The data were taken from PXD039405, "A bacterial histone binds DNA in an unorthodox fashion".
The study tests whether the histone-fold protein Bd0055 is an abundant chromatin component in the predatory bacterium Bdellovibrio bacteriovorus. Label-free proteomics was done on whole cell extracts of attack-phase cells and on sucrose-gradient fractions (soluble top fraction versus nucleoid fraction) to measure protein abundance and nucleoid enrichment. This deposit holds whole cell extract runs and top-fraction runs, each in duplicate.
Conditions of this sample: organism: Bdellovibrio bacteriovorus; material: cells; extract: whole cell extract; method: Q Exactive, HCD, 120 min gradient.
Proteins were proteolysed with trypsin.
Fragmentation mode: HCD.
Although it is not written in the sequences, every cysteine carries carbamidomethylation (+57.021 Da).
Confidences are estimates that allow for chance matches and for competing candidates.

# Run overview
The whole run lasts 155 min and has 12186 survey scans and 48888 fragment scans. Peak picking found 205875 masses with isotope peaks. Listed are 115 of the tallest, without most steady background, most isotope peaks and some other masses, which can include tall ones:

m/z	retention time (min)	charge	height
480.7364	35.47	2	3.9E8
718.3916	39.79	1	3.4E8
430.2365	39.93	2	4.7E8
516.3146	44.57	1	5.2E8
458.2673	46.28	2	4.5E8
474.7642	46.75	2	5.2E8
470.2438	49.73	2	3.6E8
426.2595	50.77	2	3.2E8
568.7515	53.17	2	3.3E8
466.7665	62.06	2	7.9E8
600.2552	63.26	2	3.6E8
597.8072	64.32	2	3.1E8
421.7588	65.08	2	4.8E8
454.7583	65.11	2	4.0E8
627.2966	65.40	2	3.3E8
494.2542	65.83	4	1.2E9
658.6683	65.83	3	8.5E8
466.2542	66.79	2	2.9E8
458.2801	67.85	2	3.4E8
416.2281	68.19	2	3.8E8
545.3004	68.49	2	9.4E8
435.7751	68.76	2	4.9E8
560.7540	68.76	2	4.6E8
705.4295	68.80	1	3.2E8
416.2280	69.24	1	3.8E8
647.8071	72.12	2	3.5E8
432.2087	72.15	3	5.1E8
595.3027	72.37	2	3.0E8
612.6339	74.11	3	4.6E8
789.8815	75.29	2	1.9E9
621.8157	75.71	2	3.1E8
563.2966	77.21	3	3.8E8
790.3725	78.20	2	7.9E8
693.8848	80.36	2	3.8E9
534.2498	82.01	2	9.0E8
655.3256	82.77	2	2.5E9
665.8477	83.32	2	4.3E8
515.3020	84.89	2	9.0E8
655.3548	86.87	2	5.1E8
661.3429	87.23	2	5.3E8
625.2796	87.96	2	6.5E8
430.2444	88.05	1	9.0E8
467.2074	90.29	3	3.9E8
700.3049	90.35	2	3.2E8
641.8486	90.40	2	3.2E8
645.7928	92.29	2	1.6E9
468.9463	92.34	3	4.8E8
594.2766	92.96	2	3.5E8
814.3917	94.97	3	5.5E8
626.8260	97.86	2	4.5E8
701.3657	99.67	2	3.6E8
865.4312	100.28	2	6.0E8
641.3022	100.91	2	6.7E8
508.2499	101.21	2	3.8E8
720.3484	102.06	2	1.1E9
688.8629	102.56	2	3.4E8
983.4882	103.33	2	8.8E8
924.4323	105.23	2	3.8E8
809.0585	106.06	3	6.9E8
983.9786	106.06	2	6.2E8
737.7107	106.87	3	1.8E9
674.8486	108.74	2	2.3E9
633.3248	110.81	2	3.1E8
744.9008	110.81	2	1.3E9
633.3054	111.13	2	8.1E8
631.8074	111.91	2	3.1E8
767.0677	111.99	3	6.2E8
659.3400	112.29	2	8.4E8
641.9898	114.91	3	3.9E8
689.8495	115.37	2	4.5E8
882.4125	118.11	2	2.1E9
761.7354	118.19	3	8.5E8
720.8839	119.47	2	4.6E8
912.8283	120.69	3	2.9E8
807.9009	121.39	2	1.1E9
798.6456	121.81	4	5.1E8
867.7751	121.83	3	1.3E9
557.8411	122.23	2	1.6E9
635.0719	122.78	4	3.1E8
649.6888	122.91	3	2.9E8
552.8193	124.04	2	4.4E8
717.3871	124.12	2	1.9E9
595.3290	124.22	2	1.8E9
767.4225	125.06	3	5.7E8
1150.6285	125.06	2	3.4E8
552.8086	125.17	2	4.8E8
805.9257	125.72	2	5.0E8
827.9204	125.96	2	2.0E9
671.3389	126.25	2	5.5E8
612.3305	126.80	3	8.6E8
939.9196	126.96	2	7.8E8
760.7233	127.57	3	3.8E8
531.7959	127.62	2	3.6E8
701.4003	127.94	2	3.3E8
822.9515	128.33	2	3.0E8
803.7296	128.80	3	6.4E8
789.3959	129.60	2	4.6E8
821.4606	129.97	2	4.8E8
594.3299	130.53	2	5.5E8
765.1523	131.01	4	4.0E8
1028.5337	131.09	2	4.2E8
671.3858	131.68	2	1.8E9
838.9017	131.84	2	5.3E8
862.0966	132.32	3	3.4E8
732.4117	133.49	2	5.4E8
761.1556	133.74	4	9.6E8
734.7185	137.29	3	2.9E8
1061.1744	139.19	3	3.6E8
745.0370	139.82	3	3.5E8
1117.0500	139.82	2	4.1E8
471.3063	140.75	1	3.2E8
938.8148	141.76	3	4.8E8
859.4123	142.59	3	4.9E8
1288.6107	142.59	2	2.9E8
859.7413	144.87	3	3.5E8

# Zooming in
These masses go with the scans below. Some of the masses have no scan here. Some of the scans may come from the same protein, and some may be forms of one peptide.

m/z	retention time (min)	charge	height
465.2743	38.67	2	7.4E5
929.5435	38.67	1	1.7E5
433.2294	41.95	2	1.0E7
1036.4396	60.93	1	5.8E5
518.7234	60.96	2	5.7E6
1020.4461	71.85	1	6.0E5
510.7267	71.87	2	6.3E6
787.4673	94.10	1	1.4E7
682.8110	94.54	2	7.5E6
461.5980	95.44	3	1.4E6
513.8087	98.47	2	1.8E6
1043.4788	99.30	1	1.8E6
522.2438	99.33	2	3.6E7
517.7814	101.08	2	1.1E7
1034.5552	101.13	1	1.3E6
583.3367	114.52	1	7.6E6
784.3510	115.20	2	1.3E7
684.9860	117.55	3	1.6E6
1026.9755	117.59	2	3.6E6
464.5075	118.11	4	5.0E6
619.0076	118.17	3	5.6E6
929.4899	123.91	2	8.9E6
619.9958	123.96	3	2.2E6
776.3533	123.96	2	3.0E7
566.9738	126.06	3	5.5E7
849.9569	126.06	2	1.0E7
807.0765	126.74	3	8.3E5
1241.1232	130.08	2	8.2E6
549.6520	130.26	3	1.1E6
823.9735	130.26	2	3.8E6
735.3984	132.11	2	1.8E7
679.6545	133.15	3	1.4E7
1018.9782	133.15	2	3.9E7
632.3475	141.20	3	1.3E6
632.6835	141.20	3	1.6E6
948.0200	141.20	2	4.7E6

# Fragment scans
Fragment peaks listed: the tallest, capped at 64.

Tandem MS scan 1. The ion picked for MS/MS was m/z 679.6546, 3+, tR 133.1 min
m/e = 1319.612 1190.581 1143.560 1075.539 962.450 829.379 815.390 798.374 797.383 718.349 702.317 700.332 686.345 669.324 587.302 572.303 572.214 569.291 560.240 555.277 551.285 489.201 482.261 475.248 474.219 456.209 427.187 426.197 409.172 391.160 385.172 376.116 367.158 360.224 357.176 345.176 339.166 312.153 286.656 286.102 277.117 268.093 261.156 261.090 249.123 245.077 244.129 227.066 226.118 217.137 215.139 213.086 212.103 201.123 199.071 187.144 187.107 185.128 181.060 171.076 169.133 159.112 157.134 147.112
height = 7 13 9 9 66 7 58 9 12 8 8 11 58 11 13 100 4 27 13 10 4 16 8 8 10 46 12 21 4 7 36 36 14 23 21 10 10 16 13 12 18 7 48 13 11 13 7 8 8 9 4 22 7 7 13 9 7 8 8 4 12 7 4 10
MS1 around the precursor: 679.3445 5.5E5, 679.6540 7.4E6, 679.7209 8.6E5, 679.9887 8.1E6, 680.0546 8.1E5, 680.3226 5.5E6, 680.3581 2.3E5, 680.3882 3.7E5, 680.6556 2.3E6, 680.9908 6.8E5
Assigned peaks: 147.112 y1 +K | 261.156 y2 +N | 360.224 y3 +V | 475.248 y4 +D | 572.303 y5 +P | 286.656 y5++ | 686.345 y6 +N | 815.390 y7 +E | 962.450 y8 +F | 1075.539 y9 +L | 1190.581 y10 +D | 1319.612 y11 +E | 474.219 b5 | 587.302 b6 +L | 718.349 b7 +M | 244.129 y2-NH3 | 555.277 y5-NH3 | 669.324 y6-NH3 | 797.383 y7-H2O | 199.071 b2-H2O | 286.102 b3-H2O | 385.172 b4-H2O | 456.209 b5-H2O | 569.291 b6-H2O | 700.332 b7-H2O | 829.379 b8-H2O | 157.134 int AL-CO | 159.112 int SV-CO | 185.128 int AL | 187.107 int SV | 212.103 int NP | 213.086 int PD | 227.066 int ED-H2O | 245.077 int ED | 249.123 int FE-CO | 261.090 int ME | 277.117 int FE | 312.153 int PDV | 345.176 int SSVA | 376.116 int MED | 391.160 int FEN | 426.197 int NPDV | 489.201 int LMED
Possible peptides:
#1 ESSVALMEDLFENPDVNK [0.99]

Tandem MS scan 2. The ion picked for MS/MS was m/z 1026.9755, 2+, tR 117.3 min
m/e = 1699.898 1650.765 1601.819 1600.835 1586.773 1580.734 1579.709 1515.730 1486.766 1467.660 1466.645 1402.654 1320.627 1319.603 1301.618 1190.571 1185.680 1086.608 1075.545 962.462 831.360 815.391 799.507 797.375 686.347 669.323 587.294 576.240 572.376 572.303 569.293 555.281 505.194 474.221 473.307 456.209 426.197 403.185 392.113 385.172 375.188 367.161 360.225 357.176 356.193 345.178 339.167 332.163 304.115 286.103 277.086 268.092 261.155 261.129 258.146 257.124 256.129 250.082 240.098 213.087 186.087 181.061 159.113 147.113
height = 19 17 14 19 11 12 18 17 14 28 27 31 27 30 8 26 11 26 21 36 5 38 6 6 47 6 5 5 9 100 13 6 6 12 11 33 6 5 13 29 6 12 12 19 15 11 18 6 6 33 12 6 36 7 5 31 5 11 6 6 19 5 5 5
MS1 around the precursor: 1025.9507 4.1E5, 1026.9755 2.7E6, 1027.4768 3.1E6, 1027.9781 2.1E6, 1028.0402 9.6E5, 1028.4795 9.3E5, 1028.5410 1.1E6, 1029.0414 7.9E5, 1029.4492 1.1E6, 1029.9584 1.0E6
Against scan 1, this peptide measures about 15.99 Da heavier. The peaks in common include scan 1's y3, y5, y6, y7, y8, y9, y10 and y11.
Assigned peaks: 147.113 y1 +K | 261.155 y2 +N | 360.225 y3 +V | 572.303 y5 +PD | 686.347 y6 +N | 815.391 y7 +E | 962.462 y8 +F | 1075.545 y9 +L | 1190.571 y10 +D | 1319.603 y11 +E | 1466.645 y12 +M[Oxidation] | 1579.709 y13 +L | 1650.765 y14 +A | 304.115 b3 +ESS | 403.185 b4 +V | 474.221 b5 +A | 587.294 b6 +L | 555.281 y5-NH3 | 669.323 y6-NH3 | 797.375 y7-H2O | 1301.618 y11-H2O | 1402.654 y12-CH4SO | 1515.730 y13-CH4SO | 1586.773 y14-CH4SO | 286.103 b3-H2O | 385.172 b4-H2O | 456.209 b5-H2O | 569.293 b6-H2O | 375.188 a4 | 213.087 int PD | 258.146 int SVA | 261.129 int LM[Oxidation] | 277.086 int M[Oxidation]E | 332.163 int ALM[Oxidation] | 345.178 int SSVA | 392.113 int M[Oxidation]ED | 426.197 int NPDV | 505.194 int LM[Oxidation]ED | 1467.660 y12 isotope
Possible peptides:
#1 ESSVALM[Oxidation]EDLFENPDVNK [0.99]

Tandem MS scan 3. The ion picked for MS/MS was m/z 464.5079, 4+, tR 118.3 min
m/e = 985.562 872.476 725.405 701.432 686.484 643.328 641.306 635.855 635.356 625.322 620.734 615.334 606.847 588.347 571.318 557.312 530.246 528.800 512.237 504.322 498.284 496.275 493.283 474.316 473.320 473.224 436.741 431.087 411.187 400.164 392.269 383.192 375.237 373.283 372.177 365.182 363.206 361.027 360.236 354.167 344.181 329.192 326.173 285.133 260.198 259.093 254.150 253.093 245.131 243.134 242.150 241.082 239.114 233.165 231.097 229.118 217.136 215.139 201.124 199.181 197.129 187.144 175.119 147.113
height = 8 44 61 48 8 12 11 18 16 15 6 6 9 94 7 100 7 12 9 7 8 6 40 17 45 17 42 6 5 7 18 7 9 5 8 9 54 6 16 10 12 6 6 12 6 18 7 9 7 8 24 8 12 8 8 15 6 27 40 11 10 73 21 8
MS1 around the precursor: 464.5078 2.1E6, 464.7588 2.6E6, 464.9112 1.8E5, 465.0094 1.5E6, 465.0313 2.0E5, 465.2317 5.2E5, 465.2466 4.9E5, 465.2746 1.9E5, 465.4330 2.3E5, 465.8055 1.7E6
Assigned peaks: 175.119 y1 +R | 360.236 y3 +GK | 473.320 y4 +I | 588.347 y5 +D | 725.405 y6 +H | 363.206 y6++ | 872.476 y7 +F | 436.741 y7++ | 985.562 y8 +L | 493.283 y8++ | 329.192 y8+++ | 528.800 y9++ +A | 557.312 y10++ +G | 606.847 y11++ +V | 635.356 y12++ +G | 215.139 b2 +TL | 344.181 b3 +E | 473.224 b4 +E | 643.328 b6 +LG | 571.318 y5-NH3 | 197.129 b2-H2O | 326.173 b3-H2O | 625.322 b6-H2O | 187.144 a2 | 615.334 a6 | 201.124 int DI-CO | 229.118 int DI | 231.097 int EE-CO | 241.082 int EE-H2O | 242.150 int GAL | 243.134 int LE | 253.093 int HD | 259.093 int EE | 285.133 int FH | 354.167 int LEE-H2O | 372.177 int LEE | 400.164 int FHD | 635.855 y12++ isotope
Possible peptides:
#1 TLEELGVGALFHDIGKR [0.99]

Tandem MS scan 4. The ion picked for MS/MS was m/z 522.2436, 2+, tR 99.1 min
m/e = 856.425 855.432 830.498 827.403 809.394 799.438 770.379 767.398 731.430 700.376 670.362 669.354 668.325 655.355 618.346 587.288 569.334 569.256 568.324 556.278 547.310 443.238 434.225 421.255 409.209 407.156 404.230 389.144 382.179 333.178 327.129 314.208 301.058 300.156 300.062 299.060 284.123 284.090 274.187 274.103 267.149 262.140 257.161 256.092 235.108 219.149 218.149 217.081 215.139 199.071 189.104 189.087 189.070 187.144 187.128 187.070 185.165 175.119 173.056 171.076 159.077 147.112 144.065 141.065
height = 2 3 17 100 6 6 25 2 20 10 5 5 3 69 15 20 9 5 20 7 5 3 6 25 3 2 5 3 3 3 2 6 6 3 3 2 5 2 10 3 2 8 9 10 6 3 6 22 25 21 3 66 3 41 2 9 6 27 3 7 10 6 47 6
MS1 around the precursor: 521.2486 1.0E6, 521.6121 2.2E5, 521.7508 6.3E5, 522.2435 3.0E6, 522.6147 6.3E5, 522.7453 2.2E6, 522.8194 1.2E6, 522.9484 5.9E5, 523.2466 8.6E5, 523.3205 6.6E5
Assigned peaks: 175.119 y1 +R | 274.187 y2 +V | 421.255 y3 +F | 568.324 y4 +F | 655.355 y5 +S | 770.379 y6 +D | 827.403 y7 +G | 217.081 b2 +DT | 274.103 b3 +G | 257.161 y2-NH3 | 404.230 y3-NH3 | 809.394 y7-H2O | 199.071 b2-H2O | 256.092 b3-H2O | 189.087 a2 | 141.065 int TG-H2O | 159.077 int TG | 173.056 int GD | 235.108 int SF | 382.179 int SFF | 407.156 int GDSF
Possible peptides:
#1 DTGDSFFVR [0.99]
Further peaks fit a co-eluting peptide: VDAPDAVVVIGSGPNR/3 at m/z 522.62, with 443.238 y4 | 569.256 b6 | 587.288 y6 | 668.325 b7 | 700.376 y7 | 799.438 y8

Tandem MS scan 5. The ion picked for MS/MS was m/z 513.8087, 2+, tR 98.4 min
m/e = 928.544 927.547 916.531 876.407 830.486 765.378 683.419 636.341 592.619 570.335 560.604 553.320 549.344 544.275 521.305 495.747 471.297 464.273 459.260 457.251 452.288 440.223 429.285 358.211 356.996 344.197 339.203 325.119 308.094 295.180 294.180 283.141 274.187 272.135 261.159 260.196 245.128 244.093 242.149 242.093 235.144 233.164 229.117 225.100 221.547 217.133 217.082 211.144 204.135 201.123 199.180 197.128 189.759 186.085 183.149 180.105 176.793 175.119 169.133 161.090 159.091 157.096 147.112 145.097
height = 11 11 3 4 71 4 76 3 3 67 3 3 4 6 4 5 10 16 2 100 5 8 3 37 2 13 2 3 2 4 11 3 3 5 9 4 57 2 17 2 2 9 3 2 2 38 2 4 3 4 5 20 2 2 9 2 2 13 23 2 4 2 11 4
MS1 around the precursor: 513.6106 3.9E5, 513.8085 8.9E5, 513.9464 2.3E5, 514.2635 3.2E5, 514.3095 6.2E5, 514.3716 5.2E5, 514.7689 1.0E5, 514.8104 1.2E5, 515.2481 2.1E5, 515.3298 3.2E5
Assigned peaks: 175.119 y1 +R | 457.251 y4 +PAN | 570.335 y5 +L | 683.419 y6 +I | 830.486 y7 +F | 927.547 y8 +P | 464.273 y8++ | 197.128 b2 +VP | 344.197 b3 +F | 272.135 y2-NH3 | 440.223 y4-NH3 | 169.133 a2 | 183.149 int LP-CO | 211.144 int LP | 217.133 int PF-CO | 233.164 int FI-CO | 245.128 int PF | 261.159 int FI | 283.141 int PAN | 358.211 int PFI | 471.297 int PFIL | 928.544 y8 isotope
Possible peptides:
#1 VPFILPANR [0.99]

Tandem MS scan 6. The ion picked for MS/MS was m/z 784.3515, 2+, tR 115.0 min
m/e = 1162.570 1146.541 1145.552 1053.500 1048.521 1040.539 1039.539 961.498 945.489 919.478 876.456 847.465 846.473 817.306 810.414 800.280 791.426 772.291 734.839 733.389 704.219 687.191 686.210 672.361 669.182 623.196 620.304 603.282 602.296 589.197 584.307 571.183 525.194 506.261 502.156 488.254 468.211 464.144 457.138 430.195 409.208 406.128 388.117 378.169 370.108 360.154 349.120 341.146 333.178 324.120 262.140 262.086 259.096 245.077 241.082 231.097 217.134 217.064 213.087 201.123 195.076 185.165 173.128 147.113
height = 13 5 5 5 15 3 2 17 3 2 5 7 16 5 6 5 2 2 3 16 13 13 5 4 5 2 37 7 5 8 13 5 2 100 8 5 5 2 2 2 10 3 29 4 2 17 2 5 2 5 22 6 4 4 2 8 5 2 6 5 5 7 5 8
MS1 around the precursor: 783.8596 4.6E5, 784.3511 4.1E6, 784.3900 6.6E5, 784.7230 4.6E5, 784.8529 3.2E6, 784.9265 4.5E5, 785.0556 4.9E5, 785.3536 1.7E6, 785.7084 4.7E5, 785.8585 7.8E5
Assigned peaks: 147.113 y1 +K | 262.140 y2 +D | 409.208 y3 +F | 506.261 y4 +P | 620.304 y5 +N | 733.389 y6 +L | 846.473 y7 +L | 961.498 y8 +D | 1048.521 y9 +S | 1162.570 y10 +N | 259.096 b2 +EE | 406.128 b3 +M[Oxidation] | 488.254 y4-H2O | 602.296 y5-H2O | 603.282 y5-NH3 | 1145.552 y10-NH3 | 241.082 b2-H2O | 388.117 b3-H2O | 502.156 b4-H2O | 589.197 b5-H2O | 704.219 b6-H2O | 817.306 b7-H2O | 231.097 a2 | 262.086 int M[Oxidation]N | 349.120 int M[Oxidation]NS | 360.154 int PFD | 430.195 int NSDL | 464.144 int M[Oxidation]NSD
Possible peptides:
#1 EEM[Oxidation]NSDLLNPFDK [0.99]

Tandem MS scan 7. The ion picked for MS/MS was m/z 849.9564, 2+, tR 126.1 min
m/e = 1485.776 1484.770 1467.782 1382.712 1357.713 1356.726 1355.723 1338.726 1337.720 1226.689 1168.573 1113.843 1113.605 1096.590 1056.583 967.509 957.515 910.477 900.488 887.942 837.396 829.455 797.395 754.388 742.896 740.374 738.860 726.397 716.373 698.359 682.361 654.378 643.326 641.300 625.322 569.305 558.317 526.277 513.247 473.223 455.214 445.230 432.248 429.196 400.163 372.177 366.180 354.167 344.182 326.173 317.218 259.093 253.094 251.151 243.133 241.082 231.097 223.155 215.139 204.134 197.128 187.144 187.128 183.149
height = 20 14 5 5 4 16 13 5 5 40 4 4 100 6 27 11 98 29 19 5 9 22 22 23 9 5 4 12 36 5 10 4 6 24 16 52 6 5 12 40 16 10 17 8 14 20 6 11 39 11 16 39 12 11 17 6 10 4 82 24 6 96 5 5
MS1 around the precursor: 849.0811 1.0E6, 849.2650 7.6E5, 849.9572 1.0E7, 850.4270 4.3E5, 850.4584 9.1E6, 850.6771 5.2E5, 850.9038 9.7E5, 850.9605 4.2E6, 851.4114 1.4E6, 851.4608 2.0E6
Compared with scan 3, the neutral mass is about 156.10 Da lighter. The peaks in common include scan 3's b2, b3, b4 and b6. Shifted by that mass: that scan's y3 to 204.134 (y2 here), y4 to 317.218 (y3 here), y5 to 432.248 (y4 here), y6 to 569.305 (y5 here), y7 to 716.373 (y6 here).
Assigned peaks: 204.134 y2 +GK | 317.218 y3 +I | 432.248 y4 +D | 569.305 y5 +H | 716.373 y6 +F | 829.455 y7 +L | 900.488 y8 +A | 957.515 y9 +G | 1056.583 y10 +V | 1113.605 y11 +G | 1226.689 y12 +L | 1355.723 y13 +E | 1484.770 y14 +E | 742.896 y14++ | 215.139 b2 +TL | 344.182 b3 +E | 473.223 b4 +E | 643.326 b6 +LG | 698.359 y6-H2O | 1337.720 y13-H2O | 197.128 b2-H2O | 326.173 b3-H2O | 455.214 b4-H2O | 625.322 b6-H2O | 187.144 a2 | 445.230 a4 | 231.097 int EE-CO | 241.082 int EE-H2O | 243.133 int LE | 253.094 int HD | 259.093 int EE | 354.167 int LEE-H2O | 372.177 int LEE | 400.163 int FHD | 429.196 int EELG | 513.247 int LFHD | 1338.726 y13-H2O isotope | 1356.726 y13 isotope | 1485.776 y14 isotope
Possible peptides:
#1 TLEELGVGALFHDIGK [0.99]

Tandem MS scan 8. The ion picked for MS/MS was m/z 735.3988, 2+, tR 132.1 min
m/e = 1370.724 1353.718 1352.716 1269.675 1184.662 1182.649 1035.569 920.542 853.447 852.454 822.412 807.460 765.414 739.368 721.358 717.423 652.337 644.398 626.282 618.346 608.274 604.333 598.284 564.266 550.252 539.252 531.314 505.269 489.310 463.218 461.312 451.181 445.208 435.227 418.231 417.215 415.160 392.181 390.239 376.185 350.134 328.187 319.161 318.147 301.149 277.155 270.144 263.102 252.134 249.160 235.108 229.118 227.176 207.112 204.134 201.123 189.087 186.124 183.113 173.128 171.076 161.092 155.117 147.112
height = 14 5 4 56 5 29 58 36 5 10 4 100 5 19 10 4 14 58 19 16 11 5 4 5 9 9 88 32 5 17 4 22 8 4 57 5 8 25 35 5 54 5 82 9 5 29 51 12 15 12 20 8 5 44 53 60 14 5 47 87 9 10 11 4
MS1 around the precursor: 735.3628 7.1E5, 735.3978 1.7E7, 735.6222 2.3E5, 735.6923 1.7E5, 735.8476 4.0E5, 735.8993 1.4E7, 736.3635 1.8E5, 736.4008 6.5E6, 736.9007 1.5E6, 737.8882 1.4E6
Assigned peaks: 147.112 y1 +K | 204.134 y2 +G | 319.161 y3 +D | 418.231 y4 +V | 531.314 y5 +L | 644.398 y6 +I | 807.460 y7 +Y | 920.542 y8 +I | 1035.569 y9 +D | 1182.649 y10 +F | 1269.675 y11 +S | 1370.724 y12 +T | 201.123 b2 +VT | 435.227 b4 +SF | 550.252 b5 +D | 186.124 y2-H2O | 301.149 y3-H2O | 1352.716 y12-H2O | 183.113 b2-H2O | 270.144 b3-H2O | 417.215 b4-H2O | 173.128 a2 | 161.092 int TS-CO | 171.076 int TS-H2O | 189.087 int TS | 207.112 int SF-CO | 227.176 int IL | 229.118 int DI | 235.108 int SF | 249.160 int IY-CO | 263.102 int FD | 277.155 int IY | 328.187 int LVD | 350.134 int SFD | 376.185 int FDI | 390.239 int IYI | 392.181 int DIY | 451.181 int TSFD | 463.218 int SFDI | 489.310 int YILV | 505.269 int DIYI | 539.252 int FDIY | 1353.718 y12-H2O isotope
Possible peptides:
#1 VTSFDIYILVDGK [0.99]

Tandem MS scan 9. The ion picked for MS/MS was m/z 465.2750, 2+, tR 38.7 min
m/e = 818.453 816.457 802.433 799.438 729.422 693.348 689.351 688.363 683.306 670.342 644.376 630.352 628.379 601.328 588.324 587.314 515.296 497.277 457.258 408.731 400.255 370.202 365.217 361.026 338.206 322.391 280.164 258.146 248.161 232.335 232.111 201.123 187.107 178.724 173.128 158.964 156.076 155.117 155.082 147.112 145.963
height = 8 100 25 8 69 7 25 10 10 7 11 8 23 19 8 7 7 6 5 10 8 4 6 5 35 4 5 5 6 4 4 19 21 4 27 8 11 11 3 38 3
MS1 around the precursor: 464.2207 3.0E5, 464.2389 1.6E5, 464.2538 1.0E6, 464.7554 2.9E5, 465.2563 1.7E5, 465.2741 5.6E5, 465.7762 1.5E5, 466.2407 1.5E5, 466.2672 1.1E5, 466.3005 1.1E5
Assigned peaks: 147.112 y1 +K | 515.296 y4 +RPD | 258.146 y4++ | 628.379 y5 +I | 729.422 y6 +T | 365.217 y6++ | 816.457 y7 +S | 408.731 y7++ | 201.123 b2 +LS | 497.277 y4-H2O | 799.438 y7-NH3 | 173.128 a2
Possible peptides:
#1 LSTIRPDK [0.85]

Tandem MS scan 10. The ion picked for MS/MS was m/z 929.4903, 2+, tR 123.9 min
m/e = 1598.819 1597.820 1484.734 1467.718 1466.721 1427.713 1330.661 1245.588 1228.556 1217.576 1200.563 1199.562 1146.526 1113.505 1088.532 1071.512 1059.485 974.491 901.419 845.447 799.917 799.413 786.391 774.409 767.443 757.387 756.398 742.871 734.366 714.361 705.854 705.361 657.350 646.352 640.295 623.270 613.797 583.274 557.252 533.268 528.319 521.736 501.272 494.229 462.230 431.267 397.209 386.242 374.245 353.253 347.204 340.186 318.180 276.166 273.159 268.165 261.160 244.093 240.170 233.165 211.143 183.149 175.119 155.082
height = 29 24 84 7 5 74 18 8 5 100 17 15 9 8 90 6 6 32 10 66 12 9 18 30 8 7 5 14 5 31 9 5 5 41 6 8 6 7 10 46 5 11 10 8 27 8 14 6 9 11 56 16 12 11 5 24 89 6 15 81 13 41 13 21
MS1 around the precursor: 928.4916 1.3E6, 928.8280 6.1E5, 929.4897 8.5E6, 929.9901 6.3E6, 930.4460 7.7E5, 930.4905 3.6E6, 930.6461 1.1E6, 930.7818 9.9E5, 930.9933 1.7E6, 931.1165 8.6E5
Assigned peaks: 175.119 y1 +R | 276.166 y2 +T | 347.204 y3 +A | 462.230 y4 +D | 533.268 y5 +A | 646.352 y6 +L | 774.409 y7 +Q | 845.447 y8 +A | 974.491 y9 +E | 1088.532 y10 +N | 1217.576 y11 +E | 1330.661 y12 +I | 1427.713 y13 +P | 714.361 y13++ | 1484.734 y14 +G | 742.871 y14++ | 1597.820 y15 +L | 799.413 y15++ | 261.160 b2 +IF | 374.245 b3 +L | 431.267 b4 +G | 528.319 b5 +P | 756.398 y7-H2O | 757.387 y7-NH3 | 1071.512 y10-NH3 | 1199.562 y11-H2O | 705.361 y13-H2O++ | 705.854 y13-NH3++ | 1466.721 y14-H2O | 1467.718 y14-NH3 | 233.165 a2 | 155.082 int GP | 183.149 int PI-CO | 211.143 int PI | 244.093 int EN | 268.165 int LGP | 318.180 int FLG | 340.186 int PIE | 397.209 int GPIE | 583.274 int PIENE | 799.917 y15++ isotope | 1200.563 y11-H2O isotope | 1598.819 y15 isotope
Possible peptides:
#1 IFLGPIENEAQLADATR [0.99]

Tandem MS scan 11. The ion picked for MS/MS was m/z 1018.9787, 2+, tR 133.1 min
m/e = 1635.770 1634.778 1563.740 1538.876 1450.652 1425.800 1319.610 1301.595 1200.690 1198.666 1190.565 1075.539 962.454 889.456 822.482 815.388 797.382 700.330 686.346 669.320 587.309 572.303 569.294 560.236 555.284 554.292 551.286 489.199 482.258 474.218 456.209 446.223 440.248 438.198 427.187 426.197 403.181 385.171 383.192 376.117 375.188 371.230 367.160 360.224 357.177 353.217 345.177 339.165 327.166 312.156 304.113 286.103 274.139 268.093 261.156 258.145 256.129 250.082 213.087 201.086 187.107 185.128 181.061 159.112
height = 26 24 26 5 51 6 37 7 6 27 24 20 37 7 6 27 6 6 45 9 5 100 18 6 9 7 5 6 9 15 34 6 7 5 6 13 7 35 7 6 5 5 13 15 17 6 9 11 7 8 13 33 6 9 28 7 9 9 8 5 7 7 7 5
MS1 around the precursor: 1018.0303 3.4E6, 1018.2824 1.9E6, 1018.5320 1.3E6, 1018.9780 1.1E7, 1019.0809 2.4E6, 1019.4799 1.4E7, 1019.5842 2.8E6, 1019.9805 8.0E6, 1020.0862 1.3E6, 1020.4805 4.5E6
The same neutral mass as scan 1, at another charge and at about the same time. The peaks in common include scan 1's y3, y5, y6, y7, y8, y9, y10 and y11.
Assigned peaks: 261.156 y2 +NK | 360.224 y3 +V | 572.303 y5 +PD | 686.346 y6 +N | 815.388 y7 +E | 962.454 y8 +F | 1075.539 y9 +L | 1190.565 y10 +D | 1319.610 y11 +E | 1450.652 y12 +M | 1563.740 y13 +L | 1634.778 y14 +A | 304.113 b3 +ESS | 403.181 b4 +V | 474.218 b5 +A | 554.292 y5-H2O | 669.320 y6-NH3 | 797.382 y7-H2O | 1301.595 y11-H2O | 286.103 b3-H2O | 385.171 b4-H2O | 456.209 b5-H2O | 569.294 b6-H2O | 700.330 b7-H2O | 375.188 a4 | 446.223 a5 | 159.112 int SV-CO | 185.128 int AL | 187.107 int SV | 213.087 int PD | 256.129 int SSV-H2O | 258.145 int SVA | 274.139 int SSV | 312.156 int PDV | 345.177 int SSVA | 371.230 int SVAL | 376.117 int MED | 426.197 int NPDV | 489.199 int LMED | 1635.770 y14 isotope
Possible peptides:
#1 ESSVALMEDLFENPDVNK [0.99]
Further peaks fit a co-eluting peptide: QGTLVLNIPVIGTDNEILK/2 at m/z 1019.08, with 889.456 y8 | 1198.666 y11 | 1425.800 y13 | 1538.876 y14

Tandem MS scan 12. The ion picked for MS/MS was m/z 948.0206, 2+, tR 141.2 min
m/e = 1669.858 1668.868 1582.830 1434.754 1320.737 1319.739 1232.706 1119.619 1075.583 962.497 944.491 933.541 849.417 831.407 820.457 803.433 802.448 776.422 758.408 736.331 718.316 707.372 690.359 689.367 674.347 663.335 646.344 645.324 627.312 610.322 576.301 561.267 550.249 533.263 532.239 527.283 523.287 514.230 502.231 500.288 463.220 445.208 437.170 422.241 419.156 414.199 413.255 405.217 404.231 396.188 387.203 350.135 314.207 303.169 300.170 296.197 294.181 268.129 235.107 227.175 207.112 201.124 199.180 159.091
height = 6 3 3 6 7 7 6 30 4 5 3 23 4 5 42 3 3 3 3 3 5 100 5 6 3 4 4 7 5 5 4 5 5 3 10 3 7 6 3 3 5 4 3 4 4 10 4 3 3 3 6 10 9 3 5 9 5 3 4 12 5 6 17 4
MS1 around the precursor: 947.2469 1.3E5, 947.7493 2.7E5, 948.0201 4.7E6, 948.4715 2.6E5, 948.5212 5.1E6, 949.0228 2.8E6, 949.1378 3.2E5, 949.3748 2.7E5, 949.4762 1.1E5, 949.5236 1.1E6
Assigned peaks: 294.181 y2 +FK | 422.241 y3 +Q | 523.287 y4 +T | 610.322 y5 +S | 707.372 y6 +P | 820.457 y7 +L | 933.541 y8 +I | 1119.619 y9 +W | 1232.706 y10 +L | 1319.739 y11 +S | 1434.754 y12 +D | 1668.868 y14 +SF | 227.175 b2 +LL | 314.207 b3 +S | 576.301 b5 +FD | 663.335 b6 +S | 776.422 b7 +L | 962.497 b8 +W | 1075.583 b9 +I | 404.231 y3-H2O | 405.217 y3-NH3 | 689.367 y6-H2O | 802.448 y7-H2O | 803.433 y7-NH3 | 296.197 b3-H2O | 645.324 b6-H2O | 758.408 b7-H2O | 944.491 b8-H2O | 199.180 a2 | 201.124 int LS | 207.112 int SF-CO | 235.107 int SF | 300.170 int LW | 350.135 int SFD | 387.203 int SLW | 413.255 int LWI | 414.199 int PSTQ | 437.170 int SFDS | 463.220 int LSFD | 500.288 int SLWI | 502.231 int DSLW | 561.267 int PSTQF | 159.091 immonium W | 1320.737 y11 isotope | 1669.858 y14 isotope
Possible peptides:
#1 LLSFDSLWILPSTQFK [0.99]

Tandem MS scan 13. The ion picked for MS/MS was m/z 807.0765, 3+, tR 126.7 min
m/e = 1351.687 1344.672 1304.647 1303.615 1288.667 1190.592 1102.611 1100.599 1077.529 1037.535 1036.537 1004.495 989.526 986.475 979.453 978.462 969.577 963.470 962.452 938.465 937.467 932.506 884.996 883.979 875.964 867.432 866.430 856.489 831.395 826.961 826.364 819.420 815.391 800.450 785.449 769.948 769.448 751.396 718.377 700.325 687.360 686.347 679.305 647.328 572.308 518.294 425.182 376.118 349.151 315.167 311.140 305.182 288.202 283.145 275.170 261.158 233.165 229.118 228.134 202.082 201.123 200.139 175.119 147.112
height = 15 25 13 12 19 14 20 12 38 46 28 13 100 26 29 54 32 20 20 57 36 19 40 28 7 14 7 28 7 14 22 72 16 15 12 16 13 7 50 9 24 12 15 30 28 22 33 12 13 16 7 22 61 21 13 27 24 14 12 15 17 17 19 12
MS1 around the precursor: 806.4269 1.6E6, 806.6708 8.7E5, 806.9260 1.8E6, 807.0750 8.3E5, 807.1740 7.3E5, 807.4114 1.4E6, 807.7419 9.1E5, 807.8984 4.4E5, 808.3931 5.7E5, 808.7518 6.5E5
Relative to scan 11, this peptide measures about 382.26 Da heavier. Shared peaks include that scan's y2, y5, y6, y7, y8 and y10. Shifted by that mass: scan 11's b4 to 785.449 (b7 here), b5 to 856.489 (b8 here).
Assigned peaks: 147.112 y1 +K | 261.158 y2 +N | 572.308 y5 +PDV | 686.347 y6 +N | 815.391 y7 +E | 962.452 y8 +F | 1190.592 y10 +DL | 785.449 b7 | 856.489 b8 +A | 969.577 b9 +L | 1100.599 b10 +M | 1344.672 b12 +ED | 867.432 b15++ +LFE
Possible peptides:
#1 ILRESSVALMEDLFENPDVNK [0.99]
Further peaks fit a co-eluting peptide: LFSNLVADAYLEGAK/2 at m/z 805.93, with 275.170 y3 | 751.396 y7 | 866.430 y8 | 937.467 y9 | 1036.537 y10

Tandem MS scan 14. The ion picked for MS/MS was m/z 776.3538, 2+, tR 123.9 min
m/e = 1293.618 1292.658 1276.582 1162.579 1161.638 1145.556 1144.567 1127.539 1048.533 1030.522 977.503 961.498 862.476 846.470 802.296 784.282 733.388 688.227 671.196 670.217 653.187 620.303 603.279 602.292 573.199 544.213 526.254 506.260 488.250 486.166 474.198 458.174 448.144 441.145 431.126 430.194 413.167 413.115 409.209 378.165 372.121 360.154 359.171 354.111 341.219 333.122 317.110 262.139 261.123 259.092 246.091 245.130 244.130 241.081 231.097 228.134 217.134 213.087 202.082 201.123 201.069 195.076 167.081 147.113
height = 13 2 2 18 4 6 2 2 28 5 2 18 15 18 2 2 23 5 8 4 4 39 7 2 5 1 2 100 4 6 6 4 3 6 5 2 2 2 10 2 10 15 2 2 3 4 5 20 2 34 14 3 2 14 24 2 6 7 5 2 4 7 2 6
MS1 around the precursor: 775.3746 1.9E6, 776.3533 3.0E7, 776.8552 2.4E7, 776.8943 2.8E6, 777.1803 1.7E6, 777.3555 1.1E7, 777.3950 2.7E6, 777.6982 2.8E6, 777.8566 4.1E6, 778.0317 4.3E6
Compared with scan 6, this peptide measures about 16.00 Da lighter. Shared peaks include that scan's y3, y4, y5, y6, y7, y8, y9 and y10.
Assigned peaks: 147.113 y1 +K | 262.139 y2 +D | 409.209 y3 +F | 506.260 y4 +P | 620.303 y5 +N | 733.388 y6 +L | 846.470 y7 +L | 961.498 y8 +D | 1048.533 y9 +S | 1162.579 y10 +N | 1293.618 y11 +M | 259.092 b2 +EE | 244.130 y2-H2O | 488.250 y4-H2O | 602.292 y5-H2O | 603.279 y5-NH3 | 1030.522 y9-H2O | 1144.567 y10-H2O | 1145.556 y10-NH3 | 1276.582 y11-NH3 | 241.081 b2-H2O | 372.121 b3-H2O | 486.166 b4-H2O | 573.199 b5-H2O | 688.227 b6-H2O | 802.296 b7-NH3 | 231.097 a2 | 202.082 int NS | 217.134 int PF-CO | 228.134 int LN | 245.130 int PF | 246.091 int MN | 317.110 int NSD | 333.122 int MNS | 341.219 int LLN | 359.171 int NPF | 360.154 int PFD | 430.194 int NSDL | 474.198 int NPFD
Possible peptides:
#1 EEMNSDLLNPFDK [0.99]

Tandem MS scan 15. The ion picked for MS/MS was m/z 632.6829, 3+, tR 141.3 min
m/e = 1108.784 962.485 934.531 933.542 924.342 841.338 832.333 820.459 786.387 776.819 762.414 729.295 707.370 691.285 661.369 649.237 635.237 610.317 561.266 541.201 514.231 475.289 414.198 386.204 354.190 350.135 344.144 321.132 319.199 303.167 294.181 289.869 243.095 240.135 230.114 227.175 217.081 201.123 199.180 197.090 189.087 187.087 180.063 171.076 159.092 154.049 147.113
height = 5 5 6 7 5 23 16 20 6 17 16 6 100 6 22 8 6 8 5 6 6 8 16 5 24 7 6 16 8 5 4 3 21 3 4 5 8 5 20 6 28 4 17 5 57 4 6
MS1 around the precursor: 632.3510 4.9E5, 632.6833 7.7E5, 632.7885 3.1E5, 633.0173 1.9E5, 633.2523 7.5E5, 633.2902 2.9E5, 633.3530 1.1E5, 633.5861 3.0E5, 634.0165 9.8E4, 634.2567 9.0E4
Assigned peaks: 147.113 y1 +K | 294.181 y2 +F | 610.317 y5 +STQ | 707.370 y6 +P | 354.190 y6++ | 820.459 y7 +L | 933.542 y8 +I | 227.175 b2 +LL | 199.180 a2 | 171.076 int ST-H2O | 189.087 int ST | 201.123 int LS | 230.114 int TQ | 350.135 int SFD | 414.198 int PSTQ | 561.266 int PSTQF | 159.092 immonium W
Possible peptides:
#1 LLSFDSLWILPSTQFK selected as M+1 [0.90]

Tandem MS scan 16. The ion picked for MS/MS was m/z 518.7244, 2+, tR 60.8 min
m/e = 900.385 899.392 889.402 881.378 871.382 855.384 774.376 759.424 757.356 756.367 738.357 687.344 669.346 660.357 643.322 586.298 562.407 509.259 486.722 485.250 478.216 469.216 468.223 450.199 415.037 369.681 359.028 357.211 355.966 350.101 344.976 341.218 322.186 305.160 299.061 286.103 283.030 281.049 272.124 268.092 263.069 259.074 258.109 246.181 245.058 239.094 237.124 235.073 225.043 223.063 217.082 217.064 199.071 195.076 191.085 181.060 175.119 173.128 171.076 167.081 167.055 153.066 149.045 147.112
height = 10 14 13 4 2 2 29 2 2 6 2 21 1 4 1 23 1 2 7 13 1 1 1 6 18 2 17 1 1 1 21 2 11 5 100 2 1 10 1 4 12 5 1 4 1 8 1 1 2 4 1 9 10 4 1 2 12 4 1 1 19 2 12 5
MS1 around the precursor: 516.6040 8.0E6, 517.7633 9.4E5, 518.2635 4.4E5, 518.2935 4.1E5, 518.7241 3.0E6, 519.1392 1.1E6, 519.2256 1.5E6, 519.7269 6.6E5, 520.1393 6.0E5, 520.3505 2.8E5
Assigned peaks: 175.119 y1 +R | 322.186 y2 +F | 485.250 y3 +Y | 586.298 y4 +T | 687.344 y5 +T | 774.376 y6 +S | 889.402 y7 +D | 263.069 b2 +M[Oxidation]D | 350.101 b3 +S | 305.160 y2-NH3 | 468.223 y3-NH3 | 756.367 y6-H2O | 757.356 y6-NH3 | 199.071 b2-CH4SO | 245.058 b2-H2O | 286.103 b3-CH4SO | 235.073 a2 | 486.722 precursor-CH4SO++
Possible peptides:
#1 M[Oxidation]DSTTYFR [0.99]

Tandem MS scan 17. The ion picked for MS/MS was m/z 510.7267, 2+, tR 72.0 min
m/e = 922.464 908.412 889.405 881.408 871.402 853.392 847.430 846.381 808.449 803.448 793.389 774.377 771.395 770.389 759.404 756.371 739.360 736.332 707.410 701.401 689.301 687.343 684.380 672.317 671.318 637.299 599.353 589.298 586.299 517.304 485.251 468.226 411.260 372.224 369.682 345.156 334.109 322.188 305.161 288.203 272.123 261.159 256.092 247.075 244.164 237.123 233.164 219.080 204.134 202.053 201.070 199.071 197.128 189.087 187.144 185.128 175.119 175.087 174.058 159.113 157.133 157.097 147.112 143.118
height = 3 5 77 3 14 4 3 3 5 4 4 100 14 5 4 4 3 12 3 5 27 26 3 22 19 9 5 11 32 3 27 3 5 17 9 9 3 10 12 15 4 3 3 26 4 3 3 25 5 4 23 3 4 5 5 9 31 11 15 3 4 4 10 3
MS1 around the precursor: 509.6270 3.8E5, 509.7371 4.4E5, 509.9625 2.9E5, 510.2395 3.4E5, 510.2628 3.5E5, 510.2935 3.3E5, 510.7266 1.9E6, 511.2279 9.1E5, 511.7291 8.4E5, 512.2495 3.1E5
Against scan 16, this peptide measures about 16.00 Da lighter. Recurring here: that scan's y1, y2, y3, y4, y5, y6 and y7. Shifted by that mass: that scan's b2 to 247.075, b3 to 334.109.
Assigned peaks: 175.119 y1 +R | 322.188 y2 +F | 485.251 y3 +Y | 586.299 y4 +T | 687.343 y5 +T | 774.377 y6 +S | 889.405 y7 +D | 247.075 b2 +MD | 334.109 b3 +S | 305.161 y2-NH3 | 468.226 y3-NH3 | 756.371 y6-H2O | 871.402 y7-H2O | 219.080 a2 | 189.087 int ST
Possible peptides:
#1 MDSTTYFR [0.99]

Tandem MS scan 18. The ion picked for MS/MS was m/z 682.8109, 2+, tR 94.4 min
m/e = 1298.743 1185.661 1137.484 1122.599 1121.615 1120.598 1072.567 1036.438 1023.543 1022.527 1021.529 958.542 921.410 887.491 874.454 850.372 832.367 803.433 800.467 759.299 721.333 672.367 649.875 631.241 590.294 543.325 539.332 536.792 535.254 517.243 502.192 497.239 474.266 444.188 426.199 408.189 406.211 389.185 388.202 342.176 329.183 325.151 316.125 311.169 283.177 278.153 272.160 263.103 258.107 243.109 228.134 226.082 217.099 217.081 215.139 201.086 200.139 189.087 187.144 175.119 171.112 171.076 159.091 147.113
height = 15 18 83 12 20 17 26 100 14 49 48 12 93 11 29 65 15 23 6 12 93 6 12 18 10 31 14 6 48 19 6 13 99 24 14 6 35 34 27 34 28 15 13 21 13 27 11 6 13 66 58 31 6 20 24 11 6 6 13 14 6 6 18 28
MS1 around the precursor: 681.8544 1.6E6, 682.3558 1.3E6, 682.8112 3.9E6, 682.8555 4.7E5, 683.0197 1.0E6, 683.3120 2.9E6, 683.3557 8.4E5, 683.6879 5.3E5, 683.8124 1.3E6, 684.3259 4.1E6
Assigned peaks: 147.113 y1 +K | 278.153 y2 +M | 406.211 y3 +Q | 535.254 y4 +E | 721.333 y5 +W | 850.372 y6 +E | 921.410 y7 +A | 1036.438 y8 +D | 1137.484 y9 +T | 228.134 b3 +GGL | 329.183 b4 +T | 388.202 y3-H2O | 389.185 y3-NH3 | 517.243 y4-H2O | 832.367 y6-H2O | 311.169 b4-H2O | 426.199 b5-H2O | 497.239 b6-H2O | 200.139 a3 | 171.112 int GL | 187.144 int LT-CO | 189.087 int TD-CO | 201.086 int AE | 215.139 int LT | 217.081 int TD | 258.107 int EQ | 272.160 int GLT | 444.188 int WEQ | 502.192 int DAEW | 159.091 immonium W
Possible peptides:
#1 GGLTDAEWEQMK [0.99]

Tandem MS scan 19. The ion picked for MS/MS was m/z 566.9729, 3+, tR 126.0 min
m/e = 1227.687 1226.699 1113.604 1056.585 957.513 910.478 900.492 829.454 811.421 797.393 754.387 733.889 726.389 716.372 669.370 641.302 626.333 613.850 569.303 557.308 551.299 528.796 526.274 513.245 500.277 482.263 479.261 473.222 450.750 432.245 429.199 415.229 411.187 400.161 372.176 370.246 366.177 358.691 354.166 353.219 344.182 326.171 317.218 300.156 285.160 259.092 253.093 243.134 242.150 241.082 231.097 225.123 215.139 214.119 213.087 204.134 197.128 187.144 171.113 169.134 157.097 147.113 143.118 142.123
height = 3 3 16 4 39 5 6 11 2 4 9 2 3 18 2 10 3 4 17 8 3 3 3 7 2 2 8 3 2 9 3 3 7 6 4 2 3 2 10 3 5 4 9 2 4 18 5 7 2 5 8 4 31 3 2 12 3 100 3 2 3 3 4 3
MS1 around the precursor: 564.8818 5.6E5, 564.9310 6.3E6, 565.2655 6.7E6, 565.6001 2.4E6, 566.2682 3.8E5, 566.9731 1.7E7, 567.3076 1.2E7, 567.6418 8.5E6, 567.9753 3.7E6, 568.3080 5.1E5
The same neutral mass as scan 7, at another charge and at about the same time. The peaks in common include that scan's y5, y6, y7, y8, y9, y10, y11 and y12.
Assigned peaks: 147.113 y1 +K | 204.134 y2 +G | 317.218 y3 +I | 432.245 y4 +D | 569.303 y5 +H | 716.372 y6 +F | 358.691 y6++ | 829.454 y7 +L | 415.229 y7++ | 900.492 y8 +A | 450.750 y8++ | 957.513 y9 +G | 479.261 y9++ | 1056.585 y10 +V | 528.796 y10++ | 1113.604 y11 +G | 557.308 y11++ | 1226.699 y12 +L | 613.850 y12++ | 215.139 b2 +TL | 344.182 b3 +E | 473.222 b4 +E | 551.299 y5-H2O | 669.370 y13-H2O++ | 733.889 y14-H2O++ | 197.128 b2-H2O | 326.171 b3-H2O | 187.144 a2 | 143.118 int LG-CO | 157.097 int GV | 171.113 int LG | 214.119 int GVG | 225.123 int LE-H2O | 231.097 int EE-CO | 241.082 int EE-H2O | 242.150 int GAL | 243.134 int LE | 253.093 int HD | 259.092 int EE | 300.156 int ELG | 354.166 int LEE-H2O | 366.177 int HDI | 372.176 int LEE | 400.161 int FHD | 429.199 int EELG | 513.245 int LFHD
Possible peptides:
#1 TLEELGVGALFHDIGK [0.99]

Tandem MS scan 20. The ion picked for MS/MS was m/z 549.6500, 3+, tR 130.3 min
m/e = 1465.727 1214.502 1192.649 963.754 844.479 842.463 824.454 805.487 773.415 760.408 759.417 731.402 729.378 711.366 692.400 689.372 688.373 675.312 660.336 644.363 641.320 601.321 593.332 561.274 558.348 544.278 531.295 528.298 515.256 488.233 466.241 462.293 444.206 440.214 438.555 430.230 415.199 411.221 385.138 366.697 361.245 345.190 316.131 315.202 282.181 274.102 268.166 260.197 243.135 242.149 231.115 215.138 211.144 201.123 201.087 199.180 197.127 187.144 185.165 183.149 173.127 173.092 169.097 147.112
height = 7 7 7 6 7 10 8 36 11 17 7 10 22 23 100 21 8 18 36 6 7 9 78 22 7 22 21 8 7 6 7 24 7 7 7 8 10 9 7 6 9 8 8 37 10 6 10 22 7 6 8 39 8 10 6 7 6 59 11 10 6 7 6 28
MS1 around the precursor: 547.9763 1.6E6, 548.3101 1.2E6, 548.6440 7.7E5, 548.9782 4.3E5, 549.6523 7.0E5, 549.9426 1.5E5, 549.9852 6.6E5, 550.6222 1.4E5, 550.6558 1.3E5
Assigned peaks: 147.112 y1 +K | 260.197 y2 +I | 361.245 y3 +T | 462.293 y4 +T | 593.332 y5 +M | 692.400 y6 +V | 805.487 y7 +I | 215.138 b2 +TL | 729.378 b7 | 842.463 b8 +L | 197.127 b2-H2O | 641.320 b6-NH3 | 711.366 b7-H2O | 824.454 b8-H2O | 187.144 a2 | 231.115 int VM | 242.149 int IQ | 274.102 int SDA | 444.206 int IQSD
Possible peptides:
#1 TLIQSDALIVMTTIK [0.99]

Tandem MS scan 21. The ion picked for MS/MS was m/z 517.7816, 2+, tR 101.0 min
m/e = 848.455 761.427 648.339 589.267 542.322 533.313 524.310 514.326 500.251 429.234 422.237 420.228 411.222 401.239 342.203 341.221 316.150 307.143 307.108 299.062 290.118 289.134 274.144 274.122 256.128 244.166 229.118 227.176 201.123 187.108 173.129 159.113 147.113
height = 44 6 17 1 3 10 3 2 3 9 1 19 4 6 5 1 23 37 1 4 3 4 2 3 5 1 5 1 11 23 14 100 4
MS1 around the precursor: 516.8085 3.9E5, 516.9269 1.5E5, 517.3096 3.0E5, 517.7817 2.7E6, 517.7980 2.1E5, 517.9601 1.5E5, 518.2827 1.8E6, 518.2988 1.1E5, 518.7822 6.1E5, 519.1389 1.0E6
Assigned peaks: 147.113 y1 +K | 307.143 y2 +C | 420.228 y3 +L | 533.313 y4 +I | 648.339 y5 +D | 761.427 y6 +L | 848.455 y7 +S | 187.108 b2 +SV | 289.134 y2-H2O | 290.118 y2-NH3 | 256.128 b3-H2O | 159.113 a2 | 173.129 int SL-CO | 201.123 int SL | 227.176 int IL | 229.118 int LD | 274.122 int LC | 316.150 int SLD | 342.203 int LDI | 429.234 int SLDI
Possible peptides:
#1 SVSLDILCK [0.99]

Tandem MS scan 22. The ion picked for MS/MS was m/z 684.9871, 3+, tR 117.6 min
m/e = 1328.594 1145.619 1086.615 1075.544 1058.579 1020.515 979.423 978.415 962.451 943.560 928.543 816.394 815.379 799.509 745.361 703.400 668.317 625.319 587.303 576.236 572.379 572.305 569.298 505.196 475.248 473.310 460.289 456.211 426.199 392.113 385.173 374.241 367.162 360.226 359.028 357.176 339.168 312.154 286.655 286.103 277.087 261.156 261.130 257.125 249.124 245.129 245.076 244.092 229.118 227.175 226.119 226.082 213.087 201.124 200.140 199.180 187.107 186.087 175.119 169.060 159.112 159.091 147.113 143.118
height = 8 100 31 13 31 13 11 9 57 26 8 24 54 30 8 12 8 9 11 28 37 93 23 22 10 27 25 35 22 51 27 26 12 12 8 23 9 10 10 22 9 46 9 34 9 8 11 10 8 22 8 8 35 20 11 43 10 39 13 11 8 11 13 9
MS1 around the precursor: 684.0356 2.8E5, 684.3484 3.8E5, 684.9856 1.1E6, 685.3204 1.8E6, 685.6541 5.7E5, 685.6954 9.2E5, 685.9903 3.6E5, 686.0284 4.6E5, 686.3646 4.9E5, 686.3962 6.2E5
Same neutral mass as scan 2, at another charge and at about the same time. The peaks in common include scan 2's b6, y1, y2, y3, y5, y7, y8 and y9.
Assigned peaks: 147.113 y1 +K | 261.156 y2 +N | 360.226 y3 +V | 475.248 y4 +D | 572.305 y5 +P | 286.655 y5++ | 815.379 y7 +EN | 962.451 y8 +F | 1075.544 y9 +L | 587.303 b6 | 978.415 b9 +M[Oxidation]ED | 286.103 b3-H2O | 385.173 b4-H2O | 456.211 b5-H2O | 569.298 b6-H2O | 312.154 int PDV | 392.113 int M[Oxidation]ED | 426.199 int NPDV | 505.196 int LM[Oxidation]ED
Possible peptides:
#1 ESSVALM[Oxidation]EDLFENPDVNK [0.99]
Further peaks fit a co-eluting peptide: GQAVVNGDEVSAENIVVNLK/3 at m/z 685.70, with 186.087 b2 | 257.125 b3 | 374.241 y3 | 473.310 y4 | 572.379 y5 | 928.543 y8 | 1086.615 y10

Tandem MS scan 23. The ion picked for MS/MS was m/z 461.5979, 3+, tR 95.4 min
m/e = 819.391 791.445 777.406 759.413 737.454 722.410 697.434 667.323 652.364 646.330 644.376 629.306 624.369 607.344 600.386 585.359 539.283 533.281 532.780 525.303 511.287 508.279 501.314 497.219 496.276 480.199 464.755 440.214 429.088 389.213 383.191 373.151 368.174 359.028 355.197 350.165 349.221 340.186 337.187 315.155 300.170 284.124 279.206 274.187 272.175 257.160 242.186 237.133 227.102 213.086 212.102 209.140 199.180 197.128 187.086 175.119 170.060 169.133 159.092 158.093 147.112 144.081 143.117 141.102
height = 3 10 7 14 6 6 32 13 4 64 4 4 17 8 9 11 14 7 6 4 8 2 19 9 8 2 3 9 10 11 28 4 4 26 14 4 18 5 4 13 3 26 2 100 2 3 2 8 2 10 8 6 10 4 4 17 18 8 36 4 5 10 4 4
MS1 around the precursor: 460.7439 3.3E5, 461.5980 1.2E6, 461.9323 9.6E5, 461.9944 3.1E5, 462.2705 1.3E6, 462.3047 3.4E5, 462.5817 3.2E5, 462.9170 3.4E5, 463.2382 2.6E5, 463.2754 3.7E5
Assigned peaks: 175.119 y1 +R | 274.187 y2 +V | 389.213 y3 +D | 646.330 y5 +WA | 759.413 y6 +I | 242.186 b2 +LK | 525.303 b5 +PDA | 624.369 b6 +V | 737.454 b7 +I | 158.093 y1-NH3 | 257.160 y2-NH3 | 629.306 y5-NH3 | 315.155 y5-NH3++ | 508.279 b5-NH3 | 607.344 b6-NH3 | 213.086 int PD | 272.175 int IW-CO | 284.124 int PDA | 300.170 int IW | 373.151 int WAD | 383.191 int PDAV | 496.276 int PDAVI | 159.092 immonium W
Possible peptides:
#1 LKPDAVIWADVR [0.99]

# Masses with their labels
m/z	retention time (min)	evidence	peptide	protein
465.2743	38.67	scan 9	LSTIRPDK	HD-GYP hydrolase domain containing protein (Q6MKR0)
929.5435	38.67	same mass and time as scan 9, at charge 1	LSTIRPDK	HD-GYP hydrolase domain containing protein (Q6MKR0)
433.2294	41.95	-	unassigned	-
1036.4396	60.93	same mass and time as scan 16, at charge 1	M[Oxidation]DSTTYFR	HD-GYP hydrolase domain containing protein (Q6MKR0)
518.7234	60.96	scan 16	M[Oxidation]DSTTYFR	HD-GYP hydrolase domain containing protein (Q6MKR0)
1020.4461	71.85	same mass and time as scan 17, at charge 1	MDSTTYFR	HD-GYP hydrolase domain containing protein (Q6MKR0)
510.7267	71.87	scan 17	MDSTTYFR	HD-GYP hydrolase domain containing protein (Q6MKR0)
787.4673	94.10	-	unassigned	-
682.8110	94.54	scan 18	GGLTDAEWEQMK	HD-GYP hydrolase domain containing protein (Q6MKR0)
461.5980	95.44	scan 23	LKPDAVIWADVR	Uncharacterized protein (Q6MRA8)
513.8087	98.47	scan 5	VPFILPANR	Uncharacterized protein (Q6MRA8)
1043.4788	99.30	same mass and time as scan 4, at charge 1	DTGDSFFVR	HD-GYP hydrolase domain containing protein (Q6MKR0)
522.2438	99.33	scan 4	DTGDSFFVR	HD-GYP hydrolase domain containing protein (Q6MKR0)
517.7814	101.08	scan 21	SVSLDILCK	HD-GYP hydrolase domain containing protein (Q6MKR0)
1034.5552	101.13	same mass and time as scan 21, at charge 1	SVSLDILCK	HD-GYP hydrolase domain containing protein (Q6MKR0)
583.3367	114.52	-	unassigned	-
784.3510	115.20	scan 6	EEM[Oxidation]NSDLLNPFDK	HD-GYP hydrolase domain containing protein (Q6MKR0)
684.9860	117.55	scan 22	ESSVALM[Oxidation]EDLFENPDVNK	HD-GYP hydrolase domain containing protein (Q6MKR0)
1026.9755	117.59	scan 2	ESSVALM[Oxidation]EDLFENPDVNK	HD-GYP hydrolase domain containing protein (Q6MKR0)
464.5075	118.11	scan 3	TLEELGVGALFHDIGKR	HD-GYP hydrolase domain containing protein (Q6MKR0)
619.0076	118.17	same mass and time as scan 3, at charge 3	TLEELGVGALFHDIGKR	HD-GYP hydrolase domain containing protein (Q6MKR0)
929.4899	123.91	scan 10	IFLGPIENEAQLADATR	Uncharacterized protein (Q6MRA8)
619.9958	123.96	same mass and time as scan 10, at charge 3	IFLGPIENEAQLADATR	Uncharacterized protein (Q6MRA8)
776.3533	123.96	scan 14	EEMNSDLLNPFDK	HD-GYP hydrolase domain containing protein (Q6MKR0)
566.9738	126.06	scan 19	TLEELGVGALFHDIGK	HD-GYP hydrolase domain containing protein (Q6MKR0)
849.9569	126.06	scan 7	TLEELGVGALFHDIGK	HD-GYP hydrolase domain containing protein (Q6MKR0)
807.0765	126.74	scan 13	ILRESSVALMEDLFENPDVNK	HD-GYP hydrolase domain containing protein (Q6MKR0)
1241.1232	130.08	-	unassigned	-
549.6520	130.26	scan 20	TLIQSDALIVMTTIK	Uncharacterized protein (Q6MRA8)
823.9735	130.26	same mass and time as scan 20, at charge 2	TLIQSDALIVMTTIK	Uncharacterized protein (Q6MRA8)
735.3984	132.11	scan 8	VTSFDIYILVDGK	HD-GYP hydrolase domain containing protein (Q6MKR0)
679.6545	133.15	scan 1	ESSVALMEDLFENPDVNK	HD-GYP hydrolase domain containing protein (Q6MKR0)
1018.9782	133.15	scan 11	ESSVALMEDLFENPDVNK	HD-GYP hydrolase domain containing protein (Q6MKR0)
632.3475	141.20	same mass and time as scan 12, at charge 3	LLSFDSLWILPSTQFK	Uncharacterized protein (Q6MRA8)
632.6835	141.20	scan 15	LLSFDSLWILPSTQFK selected as M+1	Uncharacterized protein (Q6MRA8)
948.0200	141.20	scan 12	LLSFDSLWILPSTQFK	Uncharacterized protein (Q6MRA8)

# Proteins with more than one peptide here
- Scans 1, 2, 3, 4, 6, 7, 8, 9, 11, 13, 14, 16, 17, 18, 19, 21 and 22: 11 peptides of HD-GYP hydrolase domain containing protein (Bd2325, Q6MKR0). These scans cover residues 19-26, 29-49, 72-80, 93-105, 108-128, 188-213 and 215-226 of its 332 residues.
- Scans 5, 10, 12, 15, 20 and 23: 5 peptides of Uncharacterized protein (Bd0183, Q6MRA8). These scans cover residues 67-78, 84-92, 176-190, 208-223 and 254-270 of its 294 residues.